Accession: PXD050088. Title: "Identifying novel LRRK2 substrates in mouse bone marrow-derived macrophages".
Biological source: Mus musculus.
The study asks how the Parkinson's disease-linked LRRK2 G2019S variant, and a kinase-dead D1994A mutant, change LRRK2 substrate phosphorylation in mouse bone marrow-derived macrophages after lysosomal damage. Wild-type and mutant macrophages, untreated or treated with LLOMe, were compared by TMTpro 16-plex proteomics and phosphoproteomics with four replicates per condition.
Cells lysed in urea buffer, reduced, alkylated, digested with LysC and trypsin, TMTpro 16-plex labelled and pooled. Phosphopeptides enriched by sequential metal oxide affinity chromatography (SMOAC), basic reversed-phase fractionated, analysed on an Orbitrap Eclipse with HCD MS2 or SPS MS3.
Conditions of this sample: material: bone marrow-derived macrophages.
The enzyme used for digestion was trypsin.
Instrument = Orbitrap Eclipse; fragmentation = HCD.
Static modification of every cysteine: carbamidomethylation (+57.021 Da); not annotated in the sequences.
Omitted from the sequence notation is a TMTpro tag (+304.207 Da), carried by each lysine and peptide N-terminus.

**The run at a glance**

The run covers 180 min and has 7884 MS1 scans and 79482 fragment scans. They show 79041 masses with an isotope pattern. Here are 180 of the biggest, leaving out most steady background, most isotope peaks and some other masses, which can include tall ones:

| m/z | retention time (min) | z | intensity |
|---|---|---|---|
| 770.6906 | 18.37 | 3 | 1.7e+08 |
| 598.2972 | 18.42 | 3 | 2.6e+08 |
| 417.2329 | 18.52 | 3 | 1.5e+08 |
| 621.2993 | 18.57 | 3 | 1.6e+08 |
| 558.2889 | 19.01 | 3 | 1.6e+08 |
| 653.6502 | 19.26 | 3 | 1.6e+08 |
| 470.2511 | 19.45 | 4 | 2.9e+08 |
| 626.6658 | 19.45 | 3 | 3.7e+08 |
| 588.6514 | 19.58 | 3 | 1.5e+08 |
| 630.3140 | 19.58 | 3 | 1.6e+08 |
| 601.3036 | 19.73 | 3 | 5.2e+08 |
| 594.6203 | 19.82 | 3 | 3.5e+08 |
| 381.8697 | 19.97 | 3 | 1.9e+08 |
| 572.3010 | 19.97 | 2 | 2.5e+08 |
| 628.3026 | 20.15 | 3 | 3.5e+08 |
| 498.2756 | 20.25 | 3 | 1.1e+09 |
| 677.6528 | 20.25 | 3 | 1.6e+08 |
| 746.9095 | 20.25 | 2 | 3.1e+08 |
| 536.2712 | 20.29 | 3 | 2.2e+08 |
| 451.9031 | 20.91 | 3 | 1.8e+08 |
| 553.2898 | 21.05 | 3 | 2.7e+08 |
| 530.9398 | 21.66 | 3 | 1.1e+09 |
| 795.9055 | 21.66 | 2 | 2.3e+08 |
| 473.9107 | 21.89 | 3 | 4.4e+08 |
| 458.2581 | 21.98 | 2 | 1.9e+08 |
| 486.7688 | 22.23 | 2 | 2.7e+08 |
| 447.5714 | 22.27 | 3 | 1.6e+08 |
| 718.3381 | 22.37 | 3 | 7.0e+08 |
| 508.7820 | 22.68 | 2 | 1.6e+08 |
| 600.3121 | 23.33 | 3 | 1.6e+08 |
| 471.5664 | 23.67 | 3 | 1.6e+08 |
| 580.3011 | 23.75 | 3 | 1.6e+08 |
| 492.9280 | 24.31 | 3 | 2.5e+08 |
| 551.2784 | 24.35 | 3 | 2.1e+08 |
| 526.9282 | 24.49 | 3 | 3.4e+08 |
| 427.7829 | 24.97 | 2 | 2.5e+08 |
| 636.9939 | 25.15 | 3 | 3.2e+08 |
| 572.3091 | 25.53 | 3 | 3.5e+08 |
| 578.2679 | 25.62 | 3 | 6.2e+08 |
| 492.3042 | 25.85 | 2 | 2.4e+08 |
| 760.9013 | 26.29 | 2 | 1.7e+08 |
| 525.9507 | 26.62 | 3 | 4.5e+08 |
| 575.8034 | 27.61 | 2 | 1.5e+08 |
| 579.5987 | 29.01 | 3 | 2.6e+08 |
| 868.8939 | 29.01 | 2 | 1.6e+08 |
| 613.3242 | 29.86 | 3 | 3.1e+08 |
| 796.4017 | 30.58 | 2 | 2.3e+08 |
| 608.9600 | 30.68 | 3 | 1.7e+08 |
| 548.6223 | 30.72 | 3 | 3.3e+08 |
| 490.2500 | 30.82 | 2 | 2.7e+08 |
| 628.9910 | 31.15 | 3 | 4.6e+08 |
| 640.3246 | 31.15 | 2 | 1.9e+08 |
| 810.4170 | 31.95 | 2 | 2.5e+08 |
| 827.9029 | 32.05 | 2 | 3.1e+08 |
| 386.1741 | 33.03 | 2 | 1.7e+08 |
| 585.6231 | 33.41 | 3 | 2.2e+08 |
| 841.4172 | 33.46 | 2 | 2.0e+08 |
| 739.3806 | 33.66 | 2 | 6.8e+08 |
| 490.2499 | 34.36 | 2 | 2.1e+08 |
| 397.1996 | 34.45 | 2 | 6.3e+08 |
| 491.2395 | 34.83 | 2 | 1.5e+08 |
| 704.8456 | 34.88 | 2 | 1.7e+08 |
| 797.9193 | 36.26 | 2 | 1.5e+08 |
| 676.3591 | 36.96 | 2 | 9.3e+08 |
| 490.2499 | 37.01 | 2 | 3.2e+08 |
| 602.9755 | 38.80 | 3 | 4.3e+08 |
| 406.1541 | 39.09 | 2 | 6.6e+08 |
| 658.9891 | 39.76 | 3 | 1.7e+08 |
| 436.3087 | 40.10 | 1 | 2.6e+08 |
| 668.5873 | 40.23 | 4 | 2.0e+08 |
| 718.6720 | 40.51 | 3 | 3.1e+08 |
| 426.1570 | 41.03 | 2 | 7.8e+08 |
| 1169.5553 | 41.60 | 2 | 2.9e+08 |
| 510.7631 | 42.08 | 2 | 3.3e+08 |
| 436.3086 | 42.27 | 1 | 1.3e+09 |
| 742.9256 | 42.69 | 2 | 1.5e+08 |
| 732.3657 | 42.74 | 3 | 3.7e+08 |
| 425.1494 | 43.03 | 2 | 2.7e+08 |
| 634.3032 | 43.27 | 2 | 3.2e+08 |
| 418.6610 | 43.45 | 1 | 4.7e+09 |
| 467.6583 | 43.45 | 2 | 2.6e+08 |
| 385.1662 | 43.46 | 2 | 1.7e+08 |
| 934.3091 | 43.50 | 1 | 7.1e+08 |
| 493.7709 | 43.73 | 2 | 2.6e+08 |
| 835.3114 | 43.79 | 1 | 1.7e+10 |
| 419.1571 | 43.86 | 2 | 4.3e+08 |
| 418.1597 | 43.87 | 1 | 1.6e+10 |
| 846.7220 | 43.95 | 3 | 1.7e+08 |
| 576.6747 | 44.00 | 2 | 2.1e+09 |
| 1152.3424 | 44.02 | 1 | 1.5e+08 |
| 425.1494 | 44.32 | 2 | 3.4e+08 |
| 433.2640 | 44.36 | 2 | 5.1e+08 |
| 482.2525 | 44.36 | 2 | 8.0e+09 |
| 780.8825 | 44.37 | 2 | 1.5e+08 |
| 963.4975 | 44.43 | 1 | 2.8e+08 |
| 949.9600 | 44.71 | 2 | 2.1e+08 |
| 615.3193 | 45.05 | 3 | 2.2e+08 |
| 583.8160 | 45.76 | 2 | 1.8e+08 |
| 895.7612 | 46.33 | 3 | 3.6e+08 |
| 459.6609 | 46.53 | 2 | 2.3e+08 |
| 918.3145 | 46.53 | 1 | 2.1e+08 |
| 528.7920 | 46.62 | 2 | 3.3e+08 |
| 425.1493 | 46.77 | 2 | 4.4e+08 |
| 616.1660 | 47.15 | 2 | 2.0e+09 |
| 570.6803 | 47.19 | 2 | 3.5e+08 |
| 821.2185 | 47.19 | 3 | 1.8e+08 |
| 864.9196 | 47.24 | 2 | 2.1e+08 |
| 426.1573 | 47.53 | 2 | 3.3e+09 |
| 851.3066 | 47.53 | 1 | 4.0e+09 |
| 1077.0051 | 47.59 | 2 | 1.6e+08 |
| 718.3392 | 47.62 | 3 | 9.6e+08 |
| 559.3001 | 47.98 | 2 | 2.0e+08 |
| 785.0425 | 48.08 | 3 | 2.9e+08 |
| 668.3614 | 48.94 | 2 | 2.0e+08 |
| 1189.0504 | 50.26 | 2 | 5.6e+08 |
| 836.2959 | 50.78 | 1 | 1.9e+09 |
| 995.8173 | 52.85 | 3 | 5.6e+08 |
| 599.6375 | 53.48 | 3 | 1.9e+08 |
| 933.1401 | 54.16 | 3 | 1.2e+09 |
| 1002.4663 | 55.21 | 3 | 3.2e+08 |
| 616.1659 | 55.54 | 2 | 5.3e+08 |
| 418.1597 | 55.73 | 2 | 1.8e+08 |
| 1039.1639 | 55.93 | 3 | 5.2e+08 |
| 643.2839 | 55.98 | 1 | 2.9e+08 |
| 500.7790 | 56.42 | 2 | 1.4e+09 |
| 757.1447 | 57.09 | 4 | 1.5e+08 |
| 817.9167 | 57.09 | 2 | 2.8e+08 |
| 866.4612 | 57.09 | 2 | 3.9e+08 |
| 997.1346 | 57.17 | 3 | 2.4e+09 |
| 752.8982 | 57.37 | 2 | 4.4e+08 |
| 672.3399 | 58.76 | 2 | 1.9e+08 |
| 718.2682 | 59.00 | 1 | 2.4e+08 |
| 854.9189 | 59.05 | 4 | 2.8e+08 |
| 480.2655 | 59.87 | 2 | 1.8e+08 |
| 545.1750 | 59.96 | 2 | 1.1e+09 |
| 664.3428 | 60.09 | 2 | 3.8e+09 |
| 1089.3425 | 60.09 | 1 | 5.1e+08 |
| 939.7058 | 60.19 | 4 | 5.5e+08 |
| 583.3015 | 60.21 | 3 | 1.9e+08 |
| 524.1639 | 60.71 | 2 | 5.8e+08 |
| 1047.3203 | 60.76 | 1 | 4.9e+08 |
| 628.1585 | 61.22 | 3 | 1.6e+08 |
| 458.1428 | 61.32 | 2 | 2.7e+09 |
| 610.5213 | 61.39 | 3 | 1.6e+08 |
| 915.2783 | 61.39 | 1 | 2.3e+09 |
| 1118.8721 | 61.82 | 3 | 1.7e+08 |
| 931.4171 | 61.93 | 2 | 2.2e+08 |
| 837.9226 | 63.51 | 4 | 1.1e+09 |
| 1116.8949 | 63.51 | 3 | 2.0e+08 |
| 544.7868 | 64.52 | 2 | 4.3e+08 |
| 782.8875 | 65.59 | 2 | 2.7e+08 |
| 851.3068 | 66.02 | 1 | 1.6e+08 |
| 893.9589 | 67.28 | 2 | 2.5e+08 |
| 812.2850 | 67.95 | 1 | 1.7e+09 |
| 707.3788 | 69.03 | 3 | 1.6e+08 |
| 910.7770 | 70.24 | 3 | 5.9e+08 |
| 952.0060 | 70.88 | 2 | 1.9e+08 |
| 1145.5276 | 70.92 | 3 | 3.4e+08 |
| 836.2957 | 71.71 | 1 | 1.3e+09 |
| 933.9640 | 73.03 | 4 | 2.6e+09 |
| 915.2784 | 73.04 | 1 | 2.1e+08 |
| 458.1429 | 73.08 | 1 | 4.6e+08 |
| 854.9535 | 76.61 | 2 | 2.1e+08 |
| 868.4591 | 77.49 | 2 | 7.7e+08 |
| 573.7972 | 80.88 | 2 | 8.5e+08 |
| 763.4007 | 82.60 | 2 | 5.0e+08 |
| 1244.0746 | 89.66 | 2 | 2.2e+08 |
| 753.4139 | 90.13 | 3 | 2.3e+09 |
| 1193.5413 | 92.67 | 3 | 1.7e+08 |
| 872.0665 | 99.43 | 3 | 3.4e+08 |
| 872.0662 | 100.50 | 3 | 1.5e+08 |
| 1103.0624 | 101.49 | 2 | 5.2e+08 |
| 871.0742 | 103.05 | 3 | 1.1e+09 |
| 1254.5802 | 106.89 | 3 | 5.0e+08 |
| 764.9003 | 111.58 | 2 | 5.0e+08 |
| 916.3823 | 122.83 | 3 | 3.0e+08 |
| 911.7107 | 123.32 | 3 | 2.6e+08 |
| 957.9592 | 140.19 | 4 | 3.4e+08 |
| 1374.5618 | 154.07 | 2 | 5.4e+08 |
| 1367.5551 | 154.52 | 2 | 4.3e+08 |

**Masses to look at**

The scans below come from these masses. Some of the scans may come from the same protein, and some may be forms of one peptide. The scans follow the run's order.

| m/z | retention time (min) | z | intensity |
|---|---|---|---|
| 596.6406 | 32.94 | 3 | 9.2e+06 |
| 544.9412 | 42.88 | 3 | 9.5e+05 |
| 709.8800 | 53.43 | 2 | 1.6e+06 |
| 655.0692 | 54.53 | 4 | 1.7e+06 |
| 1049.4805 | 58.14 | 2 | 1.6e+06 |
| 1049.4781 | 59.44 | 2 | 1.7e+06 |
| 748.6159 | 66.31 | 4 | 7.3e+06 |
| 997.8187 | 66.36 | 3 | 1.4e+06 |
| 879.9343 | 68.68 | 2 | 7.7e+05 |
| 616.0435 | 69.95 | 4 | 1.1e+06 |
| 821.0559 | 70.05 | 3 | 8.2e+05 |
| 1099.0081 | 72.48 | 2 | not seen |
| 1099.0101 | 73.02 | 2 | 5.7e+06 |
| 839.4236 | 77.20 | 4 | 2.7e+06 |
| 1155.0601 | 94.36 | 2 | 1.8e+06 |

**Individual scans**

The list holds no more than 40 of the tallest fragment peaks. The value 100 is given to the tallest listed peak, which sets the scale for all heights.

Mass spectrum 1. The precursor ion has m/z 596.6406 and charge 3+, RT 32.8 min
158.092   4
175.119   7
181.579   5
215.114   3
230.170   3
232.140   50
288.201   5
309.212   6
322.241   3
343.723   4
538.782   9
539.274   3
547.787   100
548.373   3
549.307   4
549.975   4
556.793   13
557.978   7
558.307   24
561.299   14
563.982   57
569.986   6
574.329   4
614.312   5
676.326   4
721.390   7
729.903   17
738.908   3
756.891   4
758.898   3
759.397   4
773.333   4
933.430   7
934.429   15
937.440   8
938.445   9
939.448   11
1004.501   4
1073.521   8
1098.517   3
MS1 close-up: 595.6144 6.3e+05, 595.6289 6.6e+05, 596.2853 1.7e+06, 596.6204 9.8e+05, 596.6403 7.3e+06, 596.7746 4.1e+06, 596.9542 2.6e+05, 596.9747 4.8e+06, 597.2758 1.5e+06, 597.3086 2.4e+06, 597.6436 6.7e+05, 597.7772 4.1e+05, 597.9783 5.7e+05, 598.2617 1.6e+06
ID: RRS(ph)NTLDITDGR
Reliability: almost certain, 98%
From: FRY like transcription coactivator (Fryl, F8VQ05)
What each peak is: y1-NH3 = 158.092, y1 = 175.119, y2-NH3 = 215.114, y2 = 232.140, b2 2+ = 309.212, b3-H3PO4 2+ = 343.723, b6 2+ = 556.793, y5 = 561.299, parent-H3PO4 3+ = 563.982, b7 2+ = 614.312, y6 = 676.326, b10-H3PO4 2+ = 729.903, y9 = 1004.501, y10-H3PO4 = 1073.521

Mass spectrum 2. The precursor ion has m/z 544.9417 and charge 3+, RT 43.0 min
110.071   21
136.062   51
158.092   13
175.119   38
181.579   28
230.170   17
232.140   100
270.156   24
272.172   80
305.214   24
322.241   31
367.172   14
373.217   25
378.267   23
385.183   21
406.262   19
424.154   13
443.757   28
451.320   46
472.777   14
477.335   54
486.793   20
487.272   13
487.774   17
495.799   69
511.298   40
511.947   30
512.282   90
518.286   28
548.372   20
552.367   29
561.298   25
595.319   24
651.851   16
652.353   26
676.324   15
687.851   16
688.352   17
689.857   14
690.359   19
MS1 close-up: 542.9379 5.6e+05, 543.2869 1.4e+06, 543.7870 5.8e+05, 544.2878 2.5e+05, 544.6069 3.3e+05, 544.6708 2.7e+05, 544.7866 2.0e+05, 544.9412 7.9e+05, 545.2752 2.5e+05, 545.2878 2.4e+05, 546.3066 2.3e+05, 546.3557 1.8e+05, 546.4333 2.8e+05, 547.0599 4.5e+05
ID: RSNT(ph)LDITDGR with an M+1 precursor
Reliability: about even, 60%
Next best: RS(ph)NTLDITDGR with an M+1 precursor [less likely, 25%]
The doubt is over which residue is modified.
From: FRY like transcription coactivator (Fryl, F8VQ05)
What each peak is under the best match: y1-NH3 = 158.092, y1 = 175.119, y2 = 232.140, tag ion = 305.214, b4-H3PO4 2+ = 373.217, b6-H3PO4 2+ = 487.272, b6-H3PO4 2+ isotope = 487.774, parent-H3PO4 3+ = 511.947, parent-H3PO4 3+ isotope = 512.282, y5 = 561.298, b9-H3PO4 2+ = 651.851, b9-H3PO4 2+ isotope = 652.353, y6 = 676.324

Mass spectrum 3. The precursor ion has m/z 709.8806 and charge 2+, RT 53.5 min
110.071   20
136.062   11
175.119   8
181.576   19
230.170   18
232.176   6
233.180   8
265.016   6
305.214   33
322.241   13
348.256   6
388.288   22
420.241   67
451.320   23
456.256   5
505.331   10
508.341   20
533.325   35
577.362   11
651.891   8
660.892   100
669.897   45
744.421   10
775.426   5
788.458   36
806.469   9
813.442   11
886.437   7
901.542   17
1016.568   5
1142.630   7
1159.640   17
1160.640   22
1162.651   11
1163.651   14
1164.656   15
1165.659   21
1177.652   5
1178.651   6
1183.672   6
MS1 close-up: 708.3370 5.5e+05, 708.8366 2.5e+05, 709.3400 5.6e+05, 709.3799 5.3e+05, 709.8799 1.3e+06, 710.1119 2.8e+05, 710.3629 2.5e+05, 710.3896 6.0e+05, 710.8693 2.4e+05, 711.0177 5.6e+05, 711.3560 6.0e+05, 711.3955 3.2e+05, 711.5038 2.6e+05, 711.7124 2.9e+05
ID: DLPNS(ph)GK
Reliability: almost certain, 99%
From: Mucolipin-3 (Mcoln3, Q8R4F0)
What each peak is: tag ion = 305.214, b1 = 420.241, y1 = 451.320, a2 = 505.331, y2 = 508.341, b2 = 533.325, y3-H3PO4 = 577.362, parent-H3PO4 2+ = 660.892, b4 = 744.421, y5-H3PO4 = 788.458, b5-H3PO4 = 813.442, y5 = 886.437, y6-H3PO4 = 901.542

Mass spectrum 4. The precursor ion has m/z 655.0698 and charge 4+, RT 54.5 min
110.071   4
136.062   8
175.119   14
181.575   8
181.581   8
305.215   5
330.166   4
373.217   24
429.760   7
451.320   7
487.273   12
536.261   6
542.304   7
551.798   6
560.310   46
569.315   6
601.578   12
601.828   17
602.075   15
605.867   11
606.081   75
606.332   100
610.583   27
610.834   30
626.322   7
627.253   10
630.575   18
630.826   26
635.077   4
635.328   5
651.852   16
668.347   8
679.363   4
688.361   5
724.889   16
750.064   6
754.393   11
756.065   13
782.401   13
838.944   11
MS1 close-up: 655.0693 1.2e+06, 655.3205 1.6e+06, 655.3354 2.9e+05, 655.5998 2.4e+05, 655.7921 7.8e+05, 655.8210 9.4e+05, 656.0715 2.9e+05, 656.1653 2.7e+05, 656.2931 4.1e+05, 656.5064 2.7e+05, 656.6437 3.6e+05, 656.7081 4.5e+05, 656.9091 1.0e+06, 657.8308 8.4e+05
ID: RS(ph)NTLDITDGRINHGGS(ph)LAR
Reliability: about even, 50%
Next best: RSNT(ph)LDITDGRINHGGS(ph)LAR [less likely, 35%]
The doubt is over which residue is modified.
From: FRY like transcription coactivator (Fryl, F8VQ05)
What each peak is under the best match: H immonium = 110.071, y1 = 175.119, tag ion = 305.215, internal-TLD = 330.166, b4-H3PO4 2+ = 373.217, b5-H3PO4 2+ = 429.760, b6-H3PO4 2+ = 487.273, b6 2+ = 536.261, y6-H3PO4 = 542.304, y11-H3PO4 2+ = 560.310, parent-H3PO4 4+ = 630.575, parent-H3PO4 4+ isotope = 630.826, b9-H3PO4 2+ = 651.852, y13-H3PO4 2+ = 668.347, y7-H3PO4 = 679.363, y14-H3PO4 2+ = 724.889, y15-H3PO4 2+ = 782.401, y16-H3PO4 2+ = 838.944

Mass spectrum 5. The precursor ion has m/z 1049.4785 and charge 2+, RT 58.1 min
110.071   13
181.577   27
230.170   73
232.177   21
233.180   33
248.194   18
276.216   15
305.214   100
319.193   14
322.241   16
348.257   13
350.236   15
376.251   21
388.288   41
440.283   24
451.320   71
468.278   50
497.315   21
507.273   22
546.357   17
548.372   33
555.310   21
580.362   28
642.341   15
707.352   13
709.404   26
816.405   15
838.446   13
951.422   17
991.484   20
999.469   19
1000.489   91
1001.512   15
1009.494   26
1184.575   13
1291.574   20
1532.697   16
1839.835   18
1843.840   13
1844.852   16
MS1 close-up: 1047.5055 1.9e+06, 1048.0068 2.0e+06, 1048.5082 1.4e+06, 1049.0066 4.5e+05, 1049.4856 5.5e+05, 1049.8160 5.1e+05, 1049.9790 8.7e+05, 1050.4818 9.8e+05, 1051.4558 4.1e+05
ID: YSSSSGGS(ph)YEEEK
Reliability: almost certain, 98%
From: FRY like transcription coactivator (Fryl, F8VQ05)
What each peak is: tag ion = 305.214, a1 = 440.283, y1 = 451.320, b1 = 468.278, b2 = 555.310, y2 = 580.362, b3 = 642.341, y3 = 709.404, b5 = 816.405, y4 = 838.446, b8-H3PO4 = 999.469, parent-H3PO4 2+ = 1000.489, y5 = 1001.512, y8-H3PO4 = 1184.575, b10-H3PO4 = 1291.574, y12-H3PO4 = 1532.697

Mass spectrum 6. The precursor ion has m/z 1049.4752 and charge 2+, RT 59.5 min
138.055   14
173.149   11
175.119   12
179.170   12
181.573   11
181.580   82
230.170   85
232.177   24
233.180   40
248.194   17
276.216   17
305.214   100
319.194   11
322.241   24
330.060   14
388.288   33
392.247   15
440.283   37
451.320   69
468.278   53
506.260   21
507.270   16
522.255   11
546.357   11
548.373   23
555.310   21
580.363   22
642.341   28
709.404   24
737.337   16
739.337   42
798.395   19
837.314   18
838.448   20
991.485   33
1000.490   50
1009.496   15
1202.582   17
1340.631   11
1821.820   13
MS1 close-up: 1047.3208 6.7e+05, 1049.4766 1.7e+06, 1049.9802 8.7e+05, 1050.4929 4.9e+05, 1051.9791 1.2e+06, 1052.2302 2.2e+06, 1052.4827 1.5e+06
ID: YSSS(ph)SGGSYEEEK
Reliability: about even, 50%
Next best: YSSSS(ph)GGSYEEEK [about even, 45%]
The doubt is over which residue is modified.
From: FRY like transcription coactivator (Fryl, F8VQ05)
What each peak is under the best match: tag ion = 305.214, a1 = 440.283, y1 = 451.320, b1 = 468.278, b2 = 555.310, y2 = 580.363, b3 = 642.341, y3 = 709.404, b5-H3PO4 = 798.395, y4 = 838.448, parent-H3PO4 2+ = 1000.490, y8 = 1202.582

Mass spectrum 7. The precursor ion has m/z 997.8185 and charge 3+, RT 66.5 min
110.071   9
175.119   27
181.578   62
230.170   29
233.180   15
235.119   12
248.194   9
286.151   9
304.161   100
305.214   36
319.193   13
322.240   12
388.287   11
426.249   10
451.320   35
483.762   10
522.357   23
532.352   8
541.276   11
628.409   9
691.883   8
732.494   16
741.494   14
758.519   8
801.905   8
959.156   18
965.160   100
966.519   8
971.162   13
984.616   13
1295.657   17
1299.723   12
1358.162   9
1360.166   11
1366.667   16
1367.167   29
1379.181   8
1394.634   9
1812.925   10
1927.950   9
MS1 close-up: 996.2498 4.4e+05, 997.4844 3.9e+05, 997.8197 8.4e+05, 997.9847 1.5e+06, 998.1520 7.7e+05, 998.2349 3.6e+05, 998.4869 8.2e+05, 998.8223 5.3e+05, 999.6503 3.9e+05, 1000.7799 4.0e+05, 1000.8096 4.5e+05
ID: ARLLPEGEET(ph)VESDDDKDER
Reliability: more likely than not, 70%
Next best: ARLLPEGEETVES(ph)DDDKDER [less likely, 30%]
The doubt is over which residue is modified.
From: UPF0690 protein C1orf52 homolog (Q9CWU4)
What each peak is under the best match: y1 = 175.119, y2-H2O = 286.151, y2 = 304.161, tag ion = 305.214, y4 2+ = 426.249, y5 2+ = 483.762, b2 = 532.352, y6 2+ = 541.276, b3-NH3 = 628.409, b10-H3PO4 2+ = 691.883, b4-NH3 = 741.494, b4 = 758.519, parent-H3PO4 3+ = 965.160, y5 = 966.519, b6 = 984.616, b18-H3PO4 2+ = 1295.657, b9 = 1299.723, y9-H2O = 1394.634, b14-H3PO4 = 1812.925, b15-H3PO4 = 1927.950

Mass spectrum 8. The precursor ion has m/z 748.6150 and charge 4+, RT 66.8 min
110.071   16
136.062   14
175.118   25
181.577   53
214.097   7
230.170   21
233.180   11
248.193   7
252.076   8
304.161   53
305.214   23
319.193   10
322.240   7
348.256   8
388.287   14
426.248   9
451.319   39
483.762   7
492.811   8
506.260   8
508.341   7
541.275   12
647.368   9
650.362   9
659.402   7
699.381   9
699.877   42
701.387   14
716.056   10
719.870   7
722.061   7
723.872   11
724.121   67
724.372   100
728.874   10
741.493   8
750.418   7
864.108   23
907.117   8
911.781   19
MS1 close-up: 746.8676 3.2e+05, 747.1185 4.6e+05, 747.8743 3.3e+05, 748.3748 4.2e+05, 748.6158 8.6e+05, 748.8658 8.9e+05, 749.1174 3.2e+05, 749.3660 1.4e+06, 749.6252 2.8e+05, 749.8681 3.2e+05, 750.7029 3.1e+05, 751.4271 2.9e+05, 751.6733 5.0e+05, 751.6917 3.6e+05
ID: ARLLPEGEETVES(ph)DDDKDER
Reliability: more likely than not, 80%
Next best: ARLLPEGEET(ph)VESDDDKDER [less likely, 10%]
The doubt is over which residue is modified.
From: UPF0690 protein C1orf52 homolog (Q9CWU4)
What each peak is under the best match: y1 = 175.118, y2 = 304.161, tag ion = 305.214, a1 = 348.256, y4 2+ = 426.248, y5 2+ = 483.762, b6 2+ = 492.811, y6 2+ = 541.275, b9 2+ = 650.362, parent-H3PO4 4+ = 724.121, parent-H3PO4 4+ isotope = 724.372, b4-NH3 = 741.493, b11 2+ = 750.418

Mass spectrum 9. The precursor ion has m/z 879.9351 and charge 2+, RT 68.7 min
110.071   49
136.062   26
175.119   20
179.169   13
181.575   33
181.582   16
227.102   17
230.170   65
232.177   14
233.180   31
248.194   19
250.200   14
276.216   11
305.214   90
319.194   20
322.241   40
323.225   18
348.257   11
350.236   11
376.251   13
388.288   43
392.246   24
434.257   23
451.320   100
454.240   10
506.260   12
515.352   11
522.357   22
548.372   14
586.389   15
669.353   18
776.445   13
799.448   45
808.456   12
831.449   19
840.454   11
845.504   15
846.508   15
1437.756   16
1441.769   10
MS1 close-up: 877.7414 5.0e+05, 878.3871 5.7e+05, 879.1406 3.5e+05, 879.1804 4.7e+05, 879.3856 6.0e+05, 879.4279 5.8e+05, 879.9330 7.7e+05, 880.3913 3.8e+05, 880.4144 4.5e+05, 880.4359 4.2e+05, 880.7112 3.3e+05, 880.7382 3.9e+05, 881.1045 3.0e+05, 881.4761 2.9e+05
ID: SYNM(ox)PS(ph)LDK
Reliability: almost certain, 98%
From: Melanoma inhibitory activity protein 2 (Mia2, Q91ZV0)
What each peak is: tag ion = 305.214, b1 = 392.246, y1 = 451.320, b3 = 669.353, y5-H3PO4 = 845.504, y5-H3PO4 isotope = 846.508

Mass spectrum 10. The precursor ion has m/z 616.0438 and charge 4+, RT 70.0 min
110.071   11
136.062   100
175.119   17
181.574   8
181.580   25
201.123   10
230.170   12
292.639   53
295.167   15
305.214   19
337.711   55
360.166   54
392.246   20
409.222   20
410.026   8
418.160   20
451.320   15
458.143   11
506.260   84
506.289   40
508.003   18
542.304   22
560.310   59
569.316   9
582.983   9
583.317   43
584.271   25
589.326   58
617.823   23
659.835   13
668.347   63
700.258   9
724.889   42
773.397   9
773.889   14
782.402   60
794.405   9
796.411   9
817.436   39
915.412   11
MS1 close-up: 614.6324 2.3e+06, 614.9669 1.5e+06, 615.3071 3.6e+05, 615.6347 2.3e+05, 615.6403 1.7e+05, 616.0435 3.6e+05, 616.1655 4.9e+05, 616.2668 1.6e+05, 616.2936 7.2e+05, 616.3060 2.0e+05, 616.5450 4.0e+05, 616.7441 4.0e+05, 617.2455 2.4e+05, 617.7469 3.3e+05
ID: SNT(ph)LDITDGRINHGGS(ph)LAR
Reliability: highly likely, 95%
From: FRY like transcription coactivator (Fryl, F8VQ05)
What each peak is: H immonium = 110.071, y1 = 175.119, tag ion = 305.214, b1 = 392.246, b2 = 506.289, y6-H3PO4 = 542.304, y11-H3PO4 2+ = 560.310, b3-H3PO4 = 589.326, y12-H3PO4 2+ = 617.823, y13-H3PO4 2+ = 668.347, y14-H3PO4 2+ = 724.889, y15-H3PO4 2+ = 782.402, b5-H3PO4 = 817.436, b5 = 915.412

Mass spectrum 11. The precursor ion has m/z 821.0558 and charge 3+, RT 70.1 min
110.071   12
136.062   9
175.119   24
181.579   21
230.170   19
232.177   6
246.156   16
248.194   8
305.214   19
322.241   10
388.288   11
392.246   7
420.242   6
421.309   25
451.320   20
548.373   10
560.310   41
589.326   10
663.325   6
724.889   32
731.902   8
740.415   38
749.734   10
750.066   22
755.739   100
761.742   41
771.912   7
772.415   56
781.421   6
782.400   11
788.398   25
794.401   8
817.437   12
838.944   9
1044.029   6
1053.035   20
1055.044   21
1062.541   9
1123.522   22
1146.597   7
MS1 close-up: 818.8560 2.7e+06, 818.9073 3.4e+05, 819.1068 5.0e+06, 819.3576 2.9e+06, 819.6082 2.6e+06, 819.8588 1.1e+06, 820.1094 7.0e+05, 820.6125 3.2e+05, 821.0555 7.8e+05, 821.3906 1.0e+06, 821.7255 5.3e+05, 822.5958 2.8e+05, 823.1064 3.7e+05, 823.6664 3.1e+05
ID: SNT(ph)LDITDGRINHGGS(ph)LAR
Reliability: about even, 55%
Next best: SNT(ph)LDIT(ph)DGRINHGGSLAR [less likely, 25%]; S(ph)NTLDITDGRINHGGS(ph)LAR [less likely, 5%]
The doubt is over which residue is modified.
From: FRY like transcription coactivator (Fryl, F8VQ05)
What each peak is under the best match: H immonium = 110.071, y1 = 175.119, y2 = 246.156, tag ion = 305.214, b1 = 392.246, y11-H3PO4 2+ = 560.310, b3-H3PO4 = 589.326, y14-H3PO4 2+ = 724.889, y15-H3PO4 2+ = 782.400, parent-H3PO4 3+ = 788.398, b5-H3PO4 = 817.437, y16-H3PO4 2+ = 838.944, b8-H3PO4 = 1146.597

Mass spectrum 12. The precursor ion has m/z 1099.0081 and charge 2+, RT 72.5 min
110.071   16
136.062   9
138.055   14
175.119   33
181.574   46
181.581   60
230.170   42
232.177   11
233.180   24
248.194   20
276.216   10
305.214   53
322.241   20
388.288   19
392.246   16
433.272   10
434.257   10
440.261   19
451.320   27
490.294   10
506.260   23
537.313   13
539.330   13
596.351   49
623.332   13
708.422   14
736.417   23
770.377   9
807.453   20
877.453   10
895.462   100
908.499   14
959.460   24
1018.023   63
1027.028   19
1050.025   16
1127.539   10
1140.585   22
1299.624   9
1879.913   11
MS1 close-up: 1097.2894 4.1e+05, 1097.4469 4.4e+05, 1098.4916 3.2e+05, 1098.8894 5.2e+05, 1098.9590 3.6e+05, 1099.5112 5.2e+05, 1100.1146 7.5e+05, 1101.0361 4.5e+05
ID: SSSGLATYS(ph)PPM(ox)GAVSER
Reliability: highly likely, 90%
From: Neurofibromin (Nf1, Q04690)
What each peak is: y1 = 175.119, tag ion = 305.214, b1 = 392.246, b4 = 623.332, a5 = 708.422, b5 = 736.417, b6 = 807.453, y9-CH4SO = 895.462, b7 = 908.499, y9 = 959.460, parent-H3PO4 2+ = 1050.025, b9-H3PO4 = 1140.585

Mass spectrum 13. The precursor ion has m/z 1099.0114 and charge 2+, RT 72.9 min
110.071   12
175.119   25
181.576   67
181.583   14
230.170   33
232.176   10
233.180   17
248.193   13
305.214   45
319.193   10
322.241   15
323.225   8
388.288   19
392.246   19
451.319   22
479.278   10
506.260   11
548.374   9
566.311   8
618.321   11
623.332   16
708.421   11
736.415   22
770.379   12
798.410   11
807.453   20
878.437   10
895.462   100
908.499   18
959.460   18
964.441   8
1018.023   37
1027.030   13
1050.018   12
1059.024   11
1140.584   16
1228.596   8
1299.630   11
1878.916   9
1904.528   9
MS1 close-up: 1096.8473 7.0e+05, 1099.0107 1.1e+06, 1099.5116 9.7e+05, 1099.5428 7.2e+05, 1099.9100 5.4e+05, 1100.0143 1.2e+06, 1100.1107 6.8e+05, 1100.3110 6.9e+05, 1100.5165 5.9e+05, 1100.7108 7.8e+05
Same precursor as scan 12 and at about the same time. Shared peaks include that scan's b1, b4, b5, b6, b7, y1 and y9.
ID: SSSGLATYS(ph)PPM(ox)GAVSER
Reliability: almost certain, 99%
From: Neurofibromin (Nf1, Q04690)
What each peak is: y1 = 175.119, tag ion = 305.214, b1 = 392.246, b2 = 479.278, b3 = 566.311, y6 = 618.321, b4 = 623.332, a5 = 708.421, b5 = 736.415, y8-CH4SO = 798.410, b6 = 807.453, y9-CH4SO = 895.462, b7 = 908.499, y9 = 959.460, parent-H3PO4 2+ = 1050.018, b9-H3PO4 = 1140.584

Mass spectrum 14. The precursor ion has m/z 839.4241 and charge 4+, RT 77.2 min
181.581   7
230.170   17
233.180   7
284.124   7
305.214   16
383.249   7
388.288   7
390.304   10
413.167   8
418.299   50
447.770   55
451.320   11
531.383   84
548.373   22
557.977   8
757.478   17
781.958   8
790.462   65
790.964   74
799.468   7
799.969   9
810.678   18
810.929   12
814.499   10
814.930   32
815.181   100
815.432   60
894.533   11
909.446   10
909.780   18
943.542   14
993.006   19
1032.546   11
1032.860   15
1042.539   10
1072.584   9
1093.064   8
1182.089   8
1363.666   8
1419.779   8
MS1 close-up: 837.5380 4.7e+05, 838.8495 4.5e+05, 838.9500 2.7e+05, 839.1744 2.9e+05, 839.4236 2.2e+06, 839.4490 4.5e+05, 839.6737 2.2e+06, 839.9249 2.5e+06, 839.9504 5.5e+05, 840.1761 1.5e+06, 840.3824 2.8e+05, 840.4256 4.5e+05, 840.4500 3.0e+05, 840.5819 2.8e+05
ID: LLPEGEETVES(ph)DDDKDERASK
Reliability: almost certain, 98%
From: UPF0690 protein C1orf52 homolog (Q9CWU4)
What each peak is: internal-PEG = 284.124, tag ion = 305.214, y4 2+ = 383.249, a1 = 390.304, internal-PEGE = 413.167, b1 = 418.299, y5 2+ = 447.770, y1 = 451.320, b2 = 531.383, y9 3+ = 557.977, b4 = 757.478, b5 = 814.499, parent-H3PO4 4+ = 814.930, parent-H3PO4 4+ isotope = 815.181, parent-H3PO4 4+ 2nd isotope = 815.432, y5 = 894.533, b6 = 943.542, y12-H3PO4 2+ = 993.006, y13-H3PO4 2+ = 1042.539, b7 = 1072.584, y14-H3PO4 2+ = 1093.064, b16-H3PO4 2+ = 1182.089, y19-H3PO4 2+ = 1363.666

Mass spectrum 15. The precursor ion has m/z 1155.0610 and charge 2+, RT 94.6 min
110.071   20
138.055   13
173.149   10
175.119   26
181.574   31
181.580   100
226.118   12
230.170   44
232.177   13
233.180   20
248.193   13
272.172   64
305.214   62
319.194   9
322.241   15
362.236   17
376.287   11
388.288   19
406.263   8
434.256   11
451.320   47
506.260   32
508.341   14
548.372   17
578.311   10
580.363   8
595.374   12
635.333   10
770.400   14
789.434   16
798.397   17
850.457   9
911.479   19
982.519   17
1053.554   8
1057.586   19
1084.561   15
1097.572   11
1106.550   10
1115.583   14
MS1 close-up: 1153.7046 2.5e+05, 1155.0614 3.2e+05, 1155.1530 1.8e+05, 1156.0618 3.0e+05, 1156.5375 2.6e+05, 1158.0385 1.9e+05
ID: GSEGYLAATYPAVGQTS(ph)PR
Reliability: highly likely, 85%
From: Neurofibromin (Nf1, Q04690)
What each peak is: y1 = 175.119, y2 = 272.172, tag ion = 305.214, b1 = 362.236, b3 = 578.311, b4 = 635.333, a5 = 770.400, b5 = 798.397, b6 = 911.479, b7 = 982.519, b8 = 1053.554

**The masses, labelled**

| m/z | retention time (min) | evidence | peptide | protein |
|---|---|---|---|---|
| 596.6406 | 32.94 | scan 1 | RRS(ph)NTLDITDGR | Fryl |
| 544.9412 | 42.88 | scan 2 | RSNT(ph)LDITDGR with an M+1 precursor (site uncertain) | Fryl |
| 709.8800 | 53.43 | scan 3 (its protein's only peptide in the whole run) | DLPNS(ph)GK | Mcoln3 (rests on one peptide) |
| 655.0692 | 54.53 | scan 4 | RS(ph)NTLDITDGRINHGGS(ph)LAR (site uncertain) | Fryl |
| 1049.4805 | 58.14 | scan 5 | YSSSSGGS(ph)YEEEK | Fryl |
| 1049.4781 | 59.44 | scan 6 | YSSS(ph)SGGSYEEEK (site uncertain) | Fryl |
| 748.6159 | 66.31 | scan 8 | ARLLPEGEETVES(ph)DDDKDER (site uncertain) | UPF0690 protein C1orf52 homolog (Q9CWU4) |
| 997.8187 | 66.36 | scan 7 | ARLLPEGEET(ph)VESDDDKDER (site uncertain) | UPF0690 protein C1orf52 homolog (Q9CWU4) |
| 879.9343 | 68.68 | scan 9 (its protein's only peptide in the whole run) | SYNM(ox)PS(ph)LDK | Mia2 (rests on one peptide) |
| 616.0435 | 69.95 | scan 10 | SNT(ph)LDITDGRINHGGS(ph)LAR | Fryl |
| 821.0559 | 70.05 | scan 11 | SNT(ph)LDITDGRINHGGS(ph)LAR (site uncertain) | Fryl |
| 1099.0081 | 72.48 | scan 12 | SSSGLATYS(ph)PPM(ox)GAVSER | Nf1 |
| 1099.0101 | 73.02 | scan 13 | SSSGLATYS(ph)PPM(ox)GAVSER | Nf1 |
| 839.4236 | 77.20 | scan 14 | LLPEGEETVES(ph)DDDKDERASK | UPF0690 protein C1orf52 homolog (Q9CWU4) |
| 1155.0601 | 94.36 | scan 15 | GSEGYLAATYPAVGQTS(ph)PR | Nf1 |

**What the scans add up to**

- Scans 1, 2, 4, 5, 6, 10 and 11: 5 peptides of FRY like transcription coactivator (Fryl, F8VQ05). These scans cover residues 1533-1545 and 1956-1976 of its 3007 residues.
- Scans 7, 8 and 14: 2 peptides of UPF0690 protein C1orf52 homolog (Q9CWU4). These scans cover residues 144-166 of its 180 residues.
- Scans 12, 13 and 15: 2 peptides of Neurofibromin (Nf1, Q04690). These scans cover residues 858-875 and 2501-2519 of its 2841 residues.